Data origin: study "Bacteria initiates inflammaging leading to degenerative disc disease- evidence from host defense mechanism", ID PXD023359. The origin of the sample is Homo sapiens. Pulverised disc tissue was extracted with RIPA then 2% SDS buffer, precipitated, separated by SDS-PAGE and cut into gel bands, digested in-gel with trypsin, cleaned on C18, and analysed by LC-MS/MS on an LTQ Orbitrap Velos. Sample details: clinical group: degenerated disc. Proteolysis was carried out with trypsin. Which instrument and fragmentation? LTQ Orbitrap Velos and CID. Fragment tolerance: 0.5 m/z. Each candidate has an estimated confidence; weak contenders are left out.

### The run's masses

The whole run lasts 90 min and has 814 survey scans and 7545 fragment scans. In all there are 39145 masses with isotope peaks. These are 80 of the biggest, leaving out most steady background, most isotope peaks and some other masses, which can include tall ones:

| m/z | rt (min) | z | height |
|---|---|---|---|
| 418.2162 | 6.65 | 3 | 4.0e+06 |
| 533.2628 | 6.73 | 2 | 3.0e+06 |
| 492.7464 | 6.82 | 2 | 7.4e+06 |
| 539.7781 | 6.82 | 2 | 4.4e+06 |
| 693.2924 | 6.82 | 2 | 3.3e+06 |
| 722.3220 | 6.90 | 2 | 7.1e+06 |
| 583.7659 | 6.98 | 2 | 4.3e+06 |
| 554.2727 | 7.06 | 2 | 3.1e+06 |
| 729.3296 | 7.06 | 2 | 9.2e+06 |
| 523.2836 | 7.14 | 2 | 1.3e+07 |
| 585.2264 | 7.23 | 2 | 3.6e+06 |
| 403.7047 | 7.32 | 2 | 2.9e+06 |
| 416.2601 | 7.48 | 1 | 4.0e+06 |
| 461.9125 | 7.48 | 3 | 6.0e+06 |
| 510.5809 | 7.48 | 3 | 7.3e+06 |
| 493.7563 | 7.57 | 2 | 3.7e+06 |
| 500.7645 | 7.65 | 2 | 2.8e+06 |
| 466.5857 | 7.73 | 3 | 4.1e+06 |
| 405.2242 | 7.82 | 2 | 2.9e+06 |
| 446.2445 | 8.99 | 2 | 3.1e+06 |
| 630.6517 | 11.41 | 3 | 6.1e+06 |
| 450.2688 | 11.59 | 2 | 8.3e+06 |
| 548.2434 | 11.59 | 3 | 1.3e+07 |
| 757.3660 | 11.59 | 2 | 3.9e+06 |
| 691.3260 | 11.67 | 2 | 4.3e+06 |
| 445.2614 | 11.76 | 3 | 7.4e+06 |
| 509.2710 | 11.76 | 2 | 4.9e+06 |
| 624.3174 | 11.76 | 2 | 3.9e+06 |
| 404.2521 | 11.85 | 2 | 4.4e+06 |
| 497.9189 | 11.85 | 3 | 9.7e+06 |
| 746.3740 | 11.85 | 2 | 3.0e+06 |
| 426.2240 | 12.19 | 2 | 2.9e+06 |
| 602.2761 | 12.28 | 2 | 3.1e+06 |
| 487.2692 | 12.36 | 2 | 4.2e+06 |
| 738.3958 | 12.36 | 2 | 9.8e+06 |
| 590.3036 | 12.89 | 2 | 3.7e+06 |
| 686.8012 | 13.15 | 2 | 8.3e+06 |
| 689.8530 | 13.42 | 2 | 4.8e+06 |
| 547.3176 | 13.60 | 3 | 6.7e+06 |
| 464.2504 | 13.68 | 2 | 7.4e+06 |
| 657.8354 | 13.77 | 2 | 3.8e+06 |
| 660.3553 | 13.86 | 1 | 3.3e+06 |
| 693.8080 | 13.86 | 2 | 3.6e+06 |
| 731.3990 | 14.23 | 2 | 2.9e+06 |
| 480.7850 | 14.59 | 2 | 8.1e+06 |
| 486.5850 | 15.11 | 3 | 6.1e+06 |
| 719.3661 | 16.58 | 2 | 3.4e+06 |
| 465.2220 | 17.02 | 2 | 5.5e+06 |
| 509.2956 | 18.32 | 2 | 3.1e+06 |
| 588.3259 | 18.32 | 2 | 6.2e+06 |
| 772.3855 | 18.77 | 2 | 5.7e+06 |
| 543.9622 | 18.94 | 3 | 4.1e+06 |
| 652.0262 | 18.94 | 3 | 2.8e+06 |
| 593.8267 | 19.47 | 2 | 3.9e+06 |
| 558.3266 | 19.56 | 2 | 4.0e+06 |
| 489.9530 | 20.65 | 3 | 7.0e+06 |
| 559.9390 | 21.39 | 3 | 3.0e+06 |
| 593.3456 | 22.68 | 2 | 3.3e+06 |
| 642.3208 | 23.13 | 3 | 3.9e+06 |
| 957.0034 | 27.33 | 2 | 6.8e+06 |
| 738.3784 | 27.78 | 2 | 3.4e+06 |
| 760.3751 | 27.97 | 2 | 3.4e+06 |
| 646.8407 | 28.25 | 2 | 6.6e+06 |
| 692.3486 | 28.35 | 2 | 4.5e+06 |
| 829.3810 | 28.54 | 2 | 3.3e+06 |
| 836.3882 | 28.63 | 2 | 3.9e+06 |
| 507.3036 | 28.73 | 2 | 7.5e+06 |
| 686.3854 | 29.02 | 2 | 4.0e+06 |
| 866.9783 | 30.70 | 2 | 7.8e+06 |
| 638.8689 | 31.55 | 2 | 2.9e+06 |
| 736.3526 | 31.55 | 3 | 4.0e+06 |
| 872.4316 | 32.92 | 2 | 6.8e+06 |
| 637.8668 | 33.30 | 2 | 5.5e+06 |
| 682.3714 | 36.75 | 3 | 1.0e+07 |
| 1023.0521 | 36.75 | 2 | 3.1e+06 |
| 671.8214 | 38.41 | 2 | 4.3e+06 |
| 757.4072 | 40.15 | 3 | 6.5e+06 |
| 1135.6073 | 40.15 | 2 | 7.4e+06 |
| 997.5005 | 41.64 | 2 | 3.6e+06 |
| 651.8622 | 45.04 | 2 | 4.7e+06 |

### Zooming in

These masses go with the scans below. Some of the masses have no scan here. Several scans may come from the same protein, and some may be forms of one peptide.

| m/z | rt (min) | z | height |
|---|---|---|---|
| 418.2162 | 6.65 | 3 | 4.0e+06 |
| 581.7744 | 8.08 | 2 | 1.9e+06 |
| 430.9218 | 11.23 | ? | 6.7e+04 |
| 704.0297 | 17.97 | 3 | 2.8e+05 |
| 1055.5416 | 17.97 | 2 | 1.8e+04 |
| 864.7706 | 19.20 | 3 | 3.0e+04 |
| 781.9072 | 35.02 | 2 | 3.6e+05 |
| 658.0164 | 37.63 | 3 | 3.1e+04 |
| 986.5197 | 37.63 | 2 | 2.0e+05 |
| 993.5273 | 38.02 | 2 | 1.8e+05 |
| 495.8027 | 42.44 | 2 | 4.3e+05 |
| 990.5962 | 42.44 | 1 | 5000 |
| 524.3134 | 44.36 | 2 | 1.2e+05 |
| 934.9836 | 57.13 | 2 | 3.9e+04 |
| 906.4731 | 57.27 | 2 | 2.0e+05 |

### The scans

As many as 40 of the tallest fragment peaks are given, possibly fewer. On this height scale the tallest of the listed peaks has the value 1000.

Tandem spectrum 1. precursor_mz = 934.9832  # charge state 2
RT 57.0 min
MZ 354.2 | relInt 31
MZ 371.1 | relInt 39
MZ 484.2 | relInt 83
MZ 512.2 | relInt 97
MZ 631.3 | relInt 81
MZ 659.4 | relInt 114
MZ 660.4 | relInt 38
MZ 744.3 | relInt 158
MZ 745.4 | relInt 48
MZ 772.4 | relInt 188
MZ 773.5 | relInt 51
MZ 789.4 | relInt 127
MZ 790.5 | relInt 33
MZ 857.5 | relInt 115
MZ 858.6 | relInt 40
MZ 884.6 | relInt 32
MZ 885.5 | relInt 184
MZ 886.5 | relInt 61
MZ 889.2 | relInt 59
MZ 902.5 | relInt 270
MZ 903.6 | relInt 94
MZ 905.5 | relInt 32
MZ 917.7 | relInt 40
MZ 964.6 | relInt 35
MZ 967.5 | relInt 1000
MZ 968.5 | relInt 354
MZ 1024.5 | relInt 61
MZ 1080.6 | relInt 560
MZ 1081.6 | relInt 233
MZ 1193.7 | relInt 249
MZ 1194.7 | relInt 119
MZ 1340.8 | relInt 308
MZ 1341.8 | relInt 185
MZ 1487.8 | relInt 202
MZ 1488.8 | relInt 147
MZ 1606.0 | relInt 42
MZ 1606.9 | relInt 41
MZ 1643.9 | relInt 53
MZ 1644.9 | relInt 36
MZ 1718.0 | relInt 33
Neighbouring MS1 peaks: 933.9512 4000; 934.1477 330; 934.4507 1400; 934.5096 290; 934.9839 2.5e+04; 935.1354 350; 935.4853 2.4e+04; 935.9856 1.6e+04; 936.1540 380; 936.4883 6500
Peak identities: -
Best match: unidentified

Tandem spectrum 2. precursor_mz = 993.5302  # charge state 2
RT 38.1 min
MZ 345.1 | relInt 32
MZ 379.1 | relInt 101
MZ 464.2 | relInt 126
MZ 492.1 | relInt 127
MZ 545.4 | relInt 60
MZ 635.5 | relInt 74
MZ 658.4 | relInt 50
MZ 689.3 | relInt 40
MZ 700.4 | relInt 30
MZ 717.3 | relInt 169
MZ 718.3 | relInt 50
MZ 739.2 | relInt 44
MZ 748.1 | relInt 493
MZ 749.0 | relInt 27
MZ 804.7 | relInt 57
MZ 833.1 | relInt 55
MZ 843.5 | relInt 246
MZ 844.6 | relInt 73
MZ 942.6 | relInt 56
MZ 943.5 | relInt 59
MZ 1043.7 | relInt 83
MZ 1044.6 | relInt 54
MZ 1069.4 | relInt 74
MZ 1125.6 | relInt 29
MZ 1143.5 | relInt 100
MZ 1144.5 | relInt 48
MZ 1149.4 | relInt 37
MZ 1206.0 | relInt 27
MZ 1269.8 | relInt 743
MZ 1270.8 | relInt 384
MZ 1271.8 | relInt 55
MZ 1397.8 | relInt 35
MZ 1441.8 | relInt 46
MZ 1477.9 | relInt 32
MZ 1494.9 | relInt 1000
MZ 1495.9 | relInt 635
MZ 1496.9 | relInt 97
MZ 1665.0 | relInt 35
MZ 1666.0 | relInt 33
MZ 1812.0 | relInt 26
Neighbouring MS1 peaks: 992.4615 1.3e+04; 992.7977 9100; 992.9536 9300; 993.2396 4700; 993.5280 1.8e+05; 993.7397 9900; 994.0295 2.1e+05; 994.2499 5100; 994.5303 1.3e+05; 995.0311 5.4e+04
Peak identities: 545.4 is y5, 658.4 is y6, 843.5 is y8, 942.6 is y9, 1043.7 is y10, 1269.8 is y12, 635.5 is y12++, 1397.8 is y13, 1494.9 is y14, 748.1 is y14++, 804.7 is y15++, 1665.0 is y16, 833.1 is y16++, 379.1 is b3, 492.1 is b4, 717.3 is b6, 943.5 is b8, 1143.5 is b10, 1441.8 is b13, 1812.0 is b17, 1477.9 is y14-NH3, 700.4 is b6-NH3, 1125.6 is b10-H2O, 464.2 is a4, 689.3 is a6, 718.3 is b6 isotope, 844.6 is y8 isotope, 1144.5 is b10 isotope, 1270.8 is y12 isotope, 1495.9 is y14 isotope, 1666.0 is y16 isotope
Best match: FC[+71.0371]GLPQPETVGQLGTVLR (confidence 0.75)
Source protein: Myeloperoxidase (MPO, P05164), if the peptide is right

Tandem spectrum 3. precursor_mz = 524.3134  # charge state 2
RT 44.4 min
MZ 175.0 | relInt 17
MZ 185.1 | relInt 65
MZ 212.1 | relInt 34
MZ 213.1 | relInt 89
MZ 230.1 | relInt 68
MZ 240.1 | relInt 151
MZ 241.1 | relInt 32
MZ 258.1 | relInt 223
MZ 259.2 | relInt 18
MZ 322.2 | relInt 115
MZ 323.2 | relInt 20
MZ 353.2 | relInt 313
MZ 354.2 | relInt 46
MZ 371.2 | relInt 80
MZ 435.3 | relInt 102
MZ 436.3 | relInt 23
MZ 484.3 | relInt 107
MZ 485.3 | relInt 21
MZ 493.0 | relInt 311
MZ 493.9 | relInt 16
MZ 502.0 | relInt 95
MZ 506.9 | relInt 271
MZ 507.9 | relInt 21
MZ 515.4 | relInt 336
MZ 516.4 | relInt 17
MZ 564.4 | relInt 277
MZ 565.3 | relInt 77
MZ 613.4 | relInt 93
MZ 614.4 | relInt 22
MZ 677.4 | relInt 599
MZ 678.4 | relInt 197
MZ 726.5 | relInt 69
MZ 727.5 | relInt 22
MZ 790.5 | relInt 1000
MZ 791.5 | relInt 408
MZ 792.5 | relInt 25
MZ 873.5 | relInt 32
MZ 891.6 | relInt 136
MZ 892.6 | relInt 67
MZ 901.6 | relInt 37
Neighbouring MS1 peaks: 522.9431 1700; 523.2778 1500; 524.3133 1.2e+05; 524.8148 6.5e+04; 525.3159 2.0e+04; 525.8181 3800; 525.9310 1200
Peak identities: 322.2 is y2, 435.3 is y3, 564.4 is y4, 677.4 is y5, 790.5 is y6, 891.6 is y7, 258.1 is b2, 371.2 is b3, 484.3 is b4, 613.4 is b5, 726.5 is b6, 873.5 is b7, 240.1 is b2-H2O, 353.2 is b3-H2O, 230.1 is a2, 515.4 is p-H2O++, 436.3 is y3 isotope, 485.3 is b4 isotope, 565.3 is y4 isotope, 614.4 is b5 isotope, 678.4 is y5 isotope, 727.5 is b6 isotope, 791.5 is y6 isotope, 892.6 is y7 isotope
Best match: [+57.0215]-VTILELFR (confidence 0.80)
Source protein: Solute carrier family 2, facilitated glucose transporter member 1 (SLC2A1, P11166), if the peptide is right

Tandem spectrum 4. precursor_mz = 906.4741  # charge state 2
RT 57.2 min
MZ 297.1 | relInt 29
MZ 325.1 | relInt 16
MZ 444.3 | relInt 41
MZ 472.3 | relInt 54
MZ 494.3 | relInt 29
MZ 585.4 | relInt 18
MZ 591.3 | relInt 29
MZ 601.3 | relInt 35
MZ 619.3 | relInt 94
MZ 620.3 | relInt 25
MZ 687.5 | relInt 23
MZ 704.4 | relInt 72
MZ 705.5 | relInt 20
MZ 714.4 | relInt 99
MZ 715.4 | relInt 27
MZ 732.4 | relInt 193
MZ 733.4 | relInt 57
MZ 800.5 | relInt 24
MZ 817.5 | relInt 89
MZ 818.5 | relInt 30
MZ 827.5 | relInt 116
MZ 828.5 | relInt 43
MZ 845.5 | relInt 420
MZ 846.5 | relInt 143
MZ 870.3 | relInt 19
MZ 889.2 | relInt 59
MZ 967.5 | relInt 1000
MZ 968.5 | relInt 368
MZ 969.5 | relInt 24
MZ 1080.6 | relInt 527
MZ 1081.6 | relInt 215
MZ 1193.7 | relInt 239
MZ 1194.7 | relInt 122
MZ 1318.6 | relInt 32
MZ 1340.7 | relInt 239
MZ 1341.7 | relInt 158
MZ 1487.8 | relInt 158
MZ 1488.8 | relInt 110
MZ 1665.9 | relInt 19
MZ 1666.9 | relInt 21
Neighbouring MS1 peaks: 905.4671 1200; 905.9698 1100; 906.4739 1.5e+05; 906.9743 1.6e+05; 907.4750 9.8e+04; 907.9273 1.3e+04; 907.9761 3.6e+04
Peak identities: 494.3 is y4, 870.3 is y7, 967.5 is y8, 1080.6 is y9, 1193.7 is y10, 1340.7 is y11, 1487.8 is y12, 325.1 is b4, 472.3 is b5, 619.3 is b6, 732.4 is b7, 845.5 is b8, 1318.6 is b12, 1665.9 is b15, 601.3 is b6-H2O, 714.4 is b7-H2O, 827.5 is b8-H2O, 297.1 is a4, 444.3 is a5, 704.4 is a7, 817.5 is a8, 620.3 is b6 isotope, 733.4 is b7 isotope, 846.5 is b8 isotope, 968.5 is y8 isotope, 1081.6 is y9 isotope, 1194.7 is y10 isotope, 1341.7 is y11 isotope, 1488.8 is y12 isotope, 1666.9 is b15 isotope
Best match: GPGLFFILPC[+57.0215]TDSFIK (confidence 0.99)
Source protein: Stomatin (STOM, P27105)

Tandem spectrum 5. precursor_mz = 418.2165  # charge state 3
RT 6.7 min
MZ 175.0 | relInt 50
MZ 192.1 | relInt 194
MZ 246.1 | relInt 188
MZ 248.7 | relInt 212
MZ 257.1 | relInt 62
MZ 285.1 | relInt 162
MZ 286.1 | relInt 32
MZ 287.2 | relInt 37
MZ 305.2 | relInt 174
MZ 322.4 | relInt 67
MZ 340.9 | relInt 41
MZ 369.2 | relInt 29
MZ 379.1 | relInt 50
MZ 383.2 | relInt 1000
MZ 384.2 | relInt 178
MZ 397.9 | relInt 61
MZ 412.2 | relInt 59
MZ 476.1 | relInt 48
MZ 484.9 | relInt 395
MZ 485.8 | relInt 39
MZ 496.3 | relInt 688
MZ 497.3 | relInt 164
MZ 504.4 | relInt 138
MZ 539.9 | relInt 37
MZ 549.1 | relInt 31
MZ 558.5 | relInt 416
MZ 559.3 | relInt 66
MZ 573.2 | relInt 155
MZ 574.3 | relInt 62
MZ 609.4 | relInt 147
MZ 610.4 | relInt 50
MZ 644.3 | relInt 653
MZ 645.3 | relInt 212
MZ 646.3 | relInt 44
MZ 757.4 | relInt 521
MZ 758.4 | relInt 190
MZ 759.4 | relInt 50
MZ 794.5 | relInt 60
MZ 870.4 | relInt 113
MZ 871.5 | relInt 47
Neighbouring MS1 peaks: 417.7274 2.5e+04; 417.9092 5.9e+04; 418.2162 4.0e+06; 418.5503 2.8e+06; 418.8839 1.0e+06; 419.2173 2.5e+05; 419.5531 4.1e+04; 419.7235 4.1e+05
Peak identities: 175.0 is y1, 246.1 is y2, 383.2 is y3, 192.1 is y3++, 496.3 is y4, 248.7 is y4++, 609.4 is y5, 305.2 is y5++, 340.9 is y6++, 369.2 is y7++, 794.5 is y8, 397.9 is y8++, 484.9 is y9++, 558.5 is y10++, 285.1 is b2, 573.2 is b5, 287.2 is b5++, 644.3 is b6, 757.4 is b7, 379.1 is b7++, 870.4 is b8, 504.4 is b9++, 539.9 is b10++, 257.1 is a2, 384.2 is y3 isotope, 497.3 is y4 isotope, 574.3 is b5 isotope, 610.4 is y5 isotope, 645.3 is b6 isotope, 758.4 is b7 isotope, 871.5 is b8 isotope
Best match: HFC[+71.0371]GGALIHAR (confidence 0.90)
Source protein: Azurocidin (AZU1, P20160)

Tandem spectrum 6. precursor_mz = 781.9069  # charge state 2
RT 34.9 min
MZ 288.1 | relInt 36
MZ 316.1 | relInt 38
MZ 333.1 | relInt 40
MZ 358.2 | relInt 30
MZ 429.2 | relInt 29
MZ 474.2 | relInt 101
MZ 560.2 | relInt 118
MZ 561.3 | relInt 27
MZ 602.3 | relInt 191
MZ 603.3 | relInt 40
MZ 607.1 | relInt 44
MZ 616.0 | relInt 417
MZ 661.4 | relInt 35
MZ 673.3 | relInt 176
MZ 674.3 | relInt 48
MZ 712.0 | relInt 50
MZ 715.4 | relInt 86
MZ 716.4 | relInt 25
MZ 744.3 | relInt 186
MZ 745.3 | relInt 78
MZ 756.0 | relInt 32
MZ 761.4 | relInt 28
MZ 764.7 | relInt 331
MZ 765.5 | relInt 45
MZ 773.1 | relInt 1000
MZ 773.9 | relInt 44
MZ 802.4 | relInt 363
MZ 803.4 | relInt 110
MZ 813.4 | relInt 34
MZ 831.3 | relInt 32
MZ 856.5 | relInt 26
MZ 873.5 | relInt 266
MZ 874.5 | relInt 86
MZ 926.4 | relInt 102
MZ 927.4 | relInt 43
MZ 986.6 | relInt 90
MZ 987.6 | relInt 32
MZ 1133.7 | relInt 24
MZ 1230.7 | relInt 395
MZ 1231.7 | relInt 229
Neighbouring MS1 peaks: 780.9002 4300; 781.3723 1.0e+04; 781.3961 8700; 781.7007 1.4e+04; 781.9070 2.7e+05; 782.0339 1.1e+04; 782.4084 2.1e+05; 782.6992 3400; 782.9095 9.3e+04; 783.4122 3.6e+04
Peak identities: 474.2 is y4, 602.3 is y5, 715.4 is y6, 358.2 is y6++, 802.4 is y7, 873.5 is y8, 986.6 is y9, 1133.7 is y10, 1230.7 is y11, 616.0 is y11++, 333.1 is b2, 761.4 is b6, 856.5 is y8-NH3, 316.1 is b2-NH3, 560.2 is b4-NH3, 673.3 is b5-NH3, 744.3 is b6-NH3, 773.1 is p-H2O++, 561.3 is b4-NH3 isotope, 603.3 is y5 isotope, 674.3 is b5-NH3 isotope, 716.4 is y6 isotope, 745.3 is b6-NH3 isotope, 803.4 is y7 isotope, 874.5 is y8 isotope, 987.6 is y9 isotope, 1231.7 is y11 isotope
Best match: [+57.0215]-QFPFLASIQNQGR (confidence 0.50)
Source protein: Azurocidin (AZU1, P20160), if the peptide is right

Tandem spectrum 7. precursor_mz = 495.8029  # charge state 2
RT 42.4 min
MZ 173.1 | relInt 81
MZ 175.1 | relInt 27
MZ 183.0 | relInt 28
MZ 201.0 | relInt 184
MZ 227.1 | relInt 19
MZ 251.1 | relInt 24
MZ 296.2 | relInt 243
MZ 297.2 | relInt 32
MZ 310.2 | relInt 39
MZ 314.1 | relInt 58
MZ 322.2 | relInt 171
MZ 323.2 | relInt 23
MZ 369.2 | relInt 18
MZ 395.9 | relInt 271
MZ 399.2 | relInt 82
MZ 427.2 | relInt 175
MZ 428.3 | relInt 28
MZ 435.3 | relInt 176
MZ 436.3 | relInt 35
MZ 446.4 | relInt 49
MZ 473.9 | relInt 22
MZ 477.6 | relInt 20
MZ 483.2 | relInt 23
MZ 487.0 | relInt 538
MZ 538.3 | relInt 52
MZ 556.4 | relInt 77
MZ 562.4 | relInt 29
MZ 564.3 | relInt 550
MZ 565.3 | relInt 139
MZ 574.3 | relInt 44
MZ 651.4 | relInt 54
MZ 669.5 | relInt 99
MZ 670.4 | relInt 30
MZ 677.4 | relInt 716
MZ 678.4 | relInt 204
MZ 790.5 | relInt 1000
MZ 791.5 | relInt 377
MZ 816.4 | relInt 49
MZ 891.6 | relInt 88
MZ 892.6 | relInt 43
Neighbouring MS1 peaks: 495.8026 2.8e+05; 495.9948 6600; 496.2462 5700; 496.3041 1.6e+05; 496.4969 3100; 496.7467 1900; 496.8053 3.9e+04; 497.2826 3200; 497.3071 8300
Peak identities: 175.1 is y1, 322.2 is y2, 435.3 is y3, 564.3 is y4, 677.4 is y5, 790.5 is y6, 395.9 is y6++, 891.6 is y7, 446.4 is y7++, 201.0 is b2, 314.1 is b3, 427.2 is b4, 556.4 is b5, 669.5 is b6, 816.4 is b7, 183.0 is b2-H2O, 296.2 is b3-H2O, 538.3 is b5-H2O, 651.4 is b6-H2O, 173.1 is a2, 399.2 is a4, 487.0 is p-H2O++, 428.3 is b4 isotope, 436.3 is y3 isotope, 565.3 is y4 isotope, 670.4 is b6 isotope, 678.4 is y5 isotope, 791.5 is y6 isotope, 892.6 is y7 isotope
Best match: VTILELFR (confidence 0.99)
Source protein: Solute carrier family 2, facilitated glucose transporter member 1 (SLC2A1, P11166)

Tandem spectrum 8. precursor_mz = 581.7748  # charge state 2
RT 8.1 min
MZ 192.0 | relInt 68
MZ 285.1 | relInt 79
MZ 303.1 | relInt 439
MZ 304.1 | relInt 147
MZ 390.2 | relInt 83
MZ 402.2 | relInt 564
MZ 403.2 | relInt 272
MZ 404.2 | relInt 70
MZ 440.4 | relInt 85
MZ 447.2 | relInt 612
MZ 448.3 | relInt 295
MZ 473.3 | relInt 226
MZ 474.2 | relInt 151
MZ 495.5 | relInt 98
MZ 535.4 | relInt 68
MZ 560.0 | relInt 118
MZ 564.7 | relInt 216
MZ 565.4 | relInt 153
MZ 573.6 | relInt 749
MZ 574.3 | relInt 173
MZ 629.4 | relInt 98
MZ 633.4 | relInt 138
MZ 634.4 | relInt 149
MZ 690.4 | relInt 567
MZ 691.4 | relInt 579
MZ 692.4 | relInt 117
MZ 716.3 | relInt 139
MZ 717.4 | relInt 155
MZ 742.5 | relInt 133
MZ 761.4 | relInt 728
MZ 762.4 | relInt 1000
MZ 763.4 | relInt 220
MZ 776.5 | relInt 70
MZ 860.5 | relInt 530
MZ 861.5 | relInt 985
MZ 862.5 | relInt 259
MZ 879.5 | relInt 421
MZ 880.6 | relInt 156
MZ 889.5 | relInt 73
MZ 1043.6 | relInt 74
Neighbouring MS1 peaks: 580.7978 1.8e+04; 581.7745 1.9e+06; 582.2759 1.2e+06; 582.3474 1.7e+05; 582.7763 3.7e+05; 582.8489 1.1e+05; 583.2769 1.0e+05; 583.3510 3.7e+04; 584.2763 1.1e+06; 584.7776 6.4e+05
Peak identities: 390.2 is y3, 447.2 is y4, 633.4 is y5, 690.4 is y6, 761.4 is y7, 860.5 is y8, 402.2 is b3, 473.3 is b4, 716.3 is b6, 285.1 is b2-H2O, 303.1 is b2 or y2
Best match: C[+71.0371]QVAGWGSQR (confidence 0.75)
Source protein: Azurocidin (AZU1, P20160), if the peptide is right

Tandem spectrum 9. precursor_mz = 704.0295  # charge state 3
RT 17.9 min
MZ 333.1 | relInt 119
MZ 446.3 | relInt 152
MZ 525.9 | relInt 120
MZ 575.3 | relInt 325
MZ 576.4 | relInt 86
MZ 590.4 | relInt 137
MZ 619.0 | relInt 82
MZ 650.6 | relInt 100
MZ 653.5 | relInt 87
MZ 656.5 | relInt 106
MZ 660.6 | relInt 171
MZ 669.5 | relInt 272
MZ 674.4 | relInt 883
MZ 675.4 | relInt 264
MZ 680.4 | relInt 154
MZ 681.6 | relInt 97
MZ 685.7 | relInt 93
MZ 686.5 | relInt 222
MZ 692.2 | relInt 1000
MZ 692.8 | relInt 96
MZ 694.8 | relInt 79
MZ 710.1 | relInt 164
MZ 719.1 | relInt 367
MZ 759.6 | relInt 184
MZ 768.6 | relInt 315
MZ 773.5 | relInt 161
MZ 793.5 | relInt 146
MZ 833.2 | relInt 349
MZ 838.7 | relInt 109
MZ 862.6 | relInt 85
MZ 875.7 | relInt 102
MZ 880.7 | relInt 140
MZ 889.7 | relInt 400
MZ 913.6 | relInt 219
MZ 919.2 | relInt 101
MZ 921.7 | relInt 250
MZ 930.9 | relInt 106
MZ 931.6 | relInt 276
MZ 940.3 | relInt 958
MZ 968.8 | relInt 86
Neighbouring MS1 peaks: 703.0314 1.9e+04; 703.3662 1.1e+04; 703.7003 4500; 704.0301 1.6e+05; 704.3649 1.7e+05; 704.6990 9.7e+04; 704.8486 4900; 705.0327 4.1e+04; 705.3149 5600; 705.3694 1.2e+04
Peak identities: 333.1 is y3, 446.3 is y4, 575.3 is y5, 674.4 is y6, 773.5 is y7, 931.6 is y9, 680.4 is b6, 793.5 is b7, 525.9 is b9++, 590.4 is b10++, 619.0 is b11++, 669.5 is b12++, 719.1 is b13++, 768.6 is b14++, 833.2 is b15++, 889.7 is b16++, 940.3 is b17++, 968.8 is b18++, 710.1 is b13-H2O++, 759.6 is b14-H2O++, 921.7 is y17-H2O++ or b8, 930.9 is y17++ or b17-H2O++, 576.4 is y5 isotope, 675.4 is y6 isotope
Best match: LHTEAQIQEEGTVVELTGR (confidence 0.99)
Source protein: Alpha-2-macroglobulin (A2M, P01023)

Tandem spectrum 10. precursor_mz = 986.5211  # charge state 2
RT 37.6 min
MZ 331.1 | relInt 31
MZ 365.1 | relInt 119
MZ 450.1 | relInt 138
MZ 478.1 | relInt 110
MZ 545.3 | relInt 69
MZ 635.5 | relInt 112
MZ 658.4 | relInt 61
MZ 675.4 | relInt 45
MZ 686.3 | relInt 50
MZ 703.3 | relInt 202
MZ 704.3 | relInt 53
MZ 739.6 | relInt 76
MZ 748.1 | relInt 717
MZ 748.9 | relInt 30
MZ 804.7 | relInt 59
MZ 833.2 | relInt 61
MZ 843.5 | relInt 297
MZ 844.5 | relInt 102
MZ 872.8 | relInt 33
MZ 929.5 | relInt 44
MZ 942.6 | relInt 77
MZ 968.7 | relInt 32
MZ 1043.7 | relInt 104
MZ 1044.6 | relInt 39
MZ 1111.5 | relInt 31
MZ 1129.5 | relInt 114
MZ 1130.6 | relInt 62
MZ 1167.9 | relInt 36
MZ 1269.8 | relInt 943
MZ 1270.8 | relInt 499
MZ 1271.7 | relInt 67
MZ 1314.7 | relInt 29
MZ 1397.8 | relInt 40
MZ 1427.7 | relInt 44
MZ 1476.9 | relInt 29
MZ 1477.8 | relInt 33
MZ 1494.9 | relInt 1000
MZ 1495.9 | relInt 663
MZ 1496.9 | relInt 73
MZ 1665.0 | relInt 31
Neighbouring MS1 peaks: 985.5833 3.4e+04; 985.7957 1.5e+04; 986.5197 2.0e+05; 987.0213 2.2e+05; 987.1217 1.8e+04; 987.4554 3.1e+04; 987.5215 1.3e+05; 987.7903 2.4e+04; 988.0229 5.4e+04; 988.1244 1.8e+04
Peak identities: 545.3 is y5, 658.4 is y6, 843.5 is y8, 942.6 is y9, 1043.7 is y10, 1269.8 is y12, 635.5 is y12++, 1397.8 is y13, 1494.9 is y14, 748.1 is y14++, 804.7 is y15++, 1665.0 is y16, 833.2 is y16++, 365.1 is b3, 478.1 is b4, 703.3 is b6, 929.5 is b8, 1129.5 is b10, 1314.7 is b12, 1427.7 is b13, 1476.9 is y14-H2O, 1477.8 is y14-NH3, 686.3 is b6-NH3, 1111.5 is b10-H2O, 450.1 is a4, 675.4 is a6, 704.3 is b6 isotope, 844.5 is y8 isotope, 1044.6 is y10 isotope, 1130.6 is b10 isotope, 1270.8 is y12 isotope, 1495.9 is y14 isotope
Best match: FC[+57.0215]GLPQPETVGQLGTVLR (confidence 0.99)
Source protein: Myeloperoxidase (MPO, P05164)

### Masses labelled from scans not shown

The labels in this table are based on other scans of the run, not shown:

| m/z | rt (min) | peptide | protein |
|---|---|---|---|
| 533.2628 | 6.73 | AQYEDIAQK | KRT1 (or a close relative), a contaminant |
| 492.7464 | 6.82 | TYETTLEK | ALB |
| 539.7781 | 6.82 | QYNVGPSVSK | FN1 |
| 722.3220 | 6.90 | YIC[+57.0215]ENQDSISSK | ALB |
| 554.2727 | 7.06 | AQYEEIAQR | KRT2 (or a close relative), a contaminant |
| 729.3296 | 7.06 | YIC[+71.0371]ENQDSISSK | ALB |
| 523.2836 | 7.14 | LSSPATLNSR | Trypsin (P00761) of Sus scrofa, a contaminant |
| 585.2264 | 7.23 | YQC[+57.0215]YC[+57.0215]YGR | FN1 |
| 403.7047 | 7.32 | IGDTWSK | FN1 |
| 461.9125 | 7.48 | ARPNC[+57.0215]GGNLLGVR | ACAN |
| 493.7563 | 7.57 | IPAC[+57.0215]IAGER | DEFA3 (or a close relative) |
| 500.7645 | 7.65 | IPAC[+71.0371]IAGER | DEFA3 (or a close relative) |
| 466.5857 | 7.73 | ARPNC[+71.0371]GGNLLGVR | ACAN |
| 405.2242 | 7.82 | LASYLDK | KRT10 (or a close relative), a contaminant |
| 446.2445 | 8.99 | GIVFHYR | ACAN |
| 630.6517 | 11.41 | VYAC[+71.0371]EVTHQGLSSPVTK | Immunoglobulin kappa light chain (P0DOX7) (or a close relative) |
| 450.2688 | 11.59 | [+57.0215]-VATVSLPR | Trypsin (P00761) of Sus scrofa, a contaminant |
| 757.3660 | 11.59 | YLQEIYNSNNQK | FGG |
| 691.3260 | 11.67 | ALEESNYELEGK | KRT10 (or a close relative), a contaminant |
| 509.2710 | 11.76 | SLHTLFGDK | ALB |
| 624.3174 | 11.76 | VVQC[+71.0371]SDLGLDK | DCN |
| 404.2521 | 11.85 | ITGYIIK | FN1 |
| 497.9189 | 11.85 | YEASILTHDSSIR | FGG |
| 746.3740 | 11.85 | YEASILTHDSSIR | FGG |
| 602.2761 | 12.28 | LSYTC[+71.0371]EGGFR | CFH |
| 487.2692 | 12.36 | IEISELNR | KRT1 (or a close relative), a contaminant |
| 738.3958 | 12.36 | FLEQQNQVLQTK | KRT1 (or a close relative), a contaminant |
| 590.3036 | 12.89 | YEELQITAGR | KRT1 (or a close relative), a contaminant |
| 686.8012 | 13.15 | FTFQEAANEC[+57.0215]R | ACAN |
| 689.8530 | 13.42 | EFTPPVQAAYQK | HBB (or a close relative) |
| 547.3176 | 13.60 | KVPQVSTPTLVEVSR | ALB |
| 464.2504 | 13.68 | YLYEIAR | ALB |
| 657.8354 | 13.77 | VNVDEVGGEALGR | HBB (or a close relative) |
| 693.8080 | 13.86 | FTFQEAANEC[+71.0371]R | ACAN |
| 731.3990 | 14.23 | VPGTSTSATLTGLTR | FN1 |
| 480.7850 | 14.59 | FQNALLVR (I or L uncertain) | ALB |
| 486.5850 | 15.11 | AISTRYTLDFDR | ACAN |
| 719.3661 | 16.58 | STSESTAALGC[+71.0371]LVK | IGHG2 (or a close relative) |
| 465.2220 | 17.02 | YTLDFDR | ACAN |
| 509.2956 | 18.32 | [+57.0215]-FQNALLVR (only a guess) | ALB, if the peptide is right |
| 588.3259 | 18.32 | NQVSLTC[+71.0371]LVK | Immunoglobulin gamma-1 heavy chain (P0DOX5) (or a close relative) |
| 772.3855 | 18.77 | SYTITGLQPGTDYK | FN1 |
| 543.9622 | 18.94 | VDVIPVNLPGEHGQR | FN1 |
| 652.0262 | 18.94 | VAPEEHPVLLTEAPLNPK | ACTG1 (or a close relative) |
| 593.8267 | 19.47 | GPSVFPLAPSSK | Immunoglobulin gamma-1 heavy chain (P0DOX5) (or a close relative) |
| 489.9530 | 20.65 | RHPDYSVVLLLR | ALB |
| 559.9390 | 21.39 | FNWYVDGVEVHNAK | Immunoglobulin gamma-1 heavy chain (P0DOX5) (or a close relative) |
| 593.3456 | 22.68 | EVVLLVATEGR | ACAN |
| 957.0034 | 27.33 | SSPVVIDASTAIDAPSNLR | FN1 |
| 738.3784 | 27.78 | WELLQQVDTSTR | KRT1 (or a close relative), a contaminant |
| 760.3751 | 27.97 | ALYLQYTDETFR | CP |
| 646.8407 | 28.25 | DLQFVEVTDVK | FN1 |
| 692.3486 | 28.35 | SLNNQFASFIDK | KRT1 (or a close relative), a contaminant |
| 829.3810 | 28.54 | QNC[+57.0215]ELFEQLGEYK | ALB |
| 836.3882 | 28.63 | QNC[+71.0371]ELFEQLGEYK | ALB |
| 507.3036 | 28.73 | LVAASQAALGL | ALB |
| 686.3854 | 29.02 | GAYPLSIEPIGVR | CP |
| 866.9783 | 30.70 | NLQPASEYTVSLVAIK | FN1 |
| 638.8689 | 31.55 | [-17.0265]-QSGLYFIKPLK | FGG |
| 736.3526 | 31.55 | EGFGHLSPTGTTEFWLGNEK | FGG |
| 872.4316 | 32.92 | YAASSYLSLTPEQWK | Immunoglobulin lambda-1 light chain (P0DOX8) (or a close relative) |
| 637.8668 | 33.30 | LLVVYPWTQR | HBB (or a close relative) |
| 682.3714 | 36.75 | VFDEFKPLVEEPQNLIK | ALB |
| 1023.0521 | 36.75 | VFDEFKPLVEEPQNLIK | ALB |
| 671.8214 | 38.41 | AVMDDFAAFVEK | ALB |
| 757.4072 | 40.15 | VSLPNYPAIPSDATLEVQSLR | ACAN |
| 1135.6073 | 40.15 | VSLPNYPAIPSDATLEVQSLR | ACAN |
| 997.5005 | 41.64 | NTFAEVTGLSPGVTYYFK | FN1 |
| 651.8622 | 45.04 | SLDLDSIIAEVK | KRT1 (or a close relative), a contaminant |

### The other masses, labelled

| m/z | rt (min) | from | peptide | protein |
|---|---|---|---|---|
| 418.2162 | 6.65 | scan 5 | HFC[+71.0371]GGALIHAR | AZU1 |
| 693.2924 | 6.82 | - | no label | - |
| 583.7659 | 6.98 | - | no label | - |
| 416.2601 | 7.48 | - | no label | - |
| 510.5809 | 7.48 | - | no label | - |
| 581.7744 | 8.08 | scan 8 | C[+71.0371]QVAGWGSQR (uncertain) | AZU1, if the peptide is right |
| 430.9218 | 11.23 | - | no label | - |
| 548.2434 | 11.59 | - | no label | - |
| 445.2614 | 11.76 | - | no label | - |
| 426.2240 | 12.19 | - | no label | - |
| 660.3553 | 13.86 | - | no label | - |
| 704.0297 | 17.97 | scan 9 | LHTEAQIQEEGTVVELTGR | A2M |
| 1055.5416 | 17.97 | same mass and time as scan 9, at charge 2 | LHTEAQIQEEGTVVELTGR | A2M |
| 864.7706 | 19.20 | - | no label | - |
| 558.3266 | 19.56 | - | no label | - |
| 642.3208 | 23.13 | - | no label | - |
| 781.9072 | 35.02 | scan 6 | [+57.0215]-QFPFLASIQNQGR (only a guess) | AZU1, if the peptide is right |
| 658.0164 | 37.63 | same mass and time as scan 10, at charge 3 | FC[+57.0215]GLPQPETVGQLGTVLR | MPO |
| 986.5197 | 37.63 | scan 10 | FC[+57.0215]GLPQPETVGQLGTVLR | MPO |
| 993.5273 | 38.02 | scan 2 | FC[+71.0371]GLPQPETVGQLGTVLR (uncertain) | MPO, if the peptide is right |
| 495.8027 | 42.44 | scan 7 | VTILELFR | SLC2A1 |
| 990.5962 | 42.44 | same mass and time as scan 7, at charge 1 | VTILELFR | SLC2A1 |
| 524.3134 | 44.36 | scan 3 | [+57.0215]-VTILELFR (uncertain) | SLC2A1, if the peptide is right |
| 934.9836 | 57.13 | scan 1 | no label | - |
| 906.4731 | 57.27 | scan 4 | GPGLFFILPC[+57.0215]TDSFIK | STOM |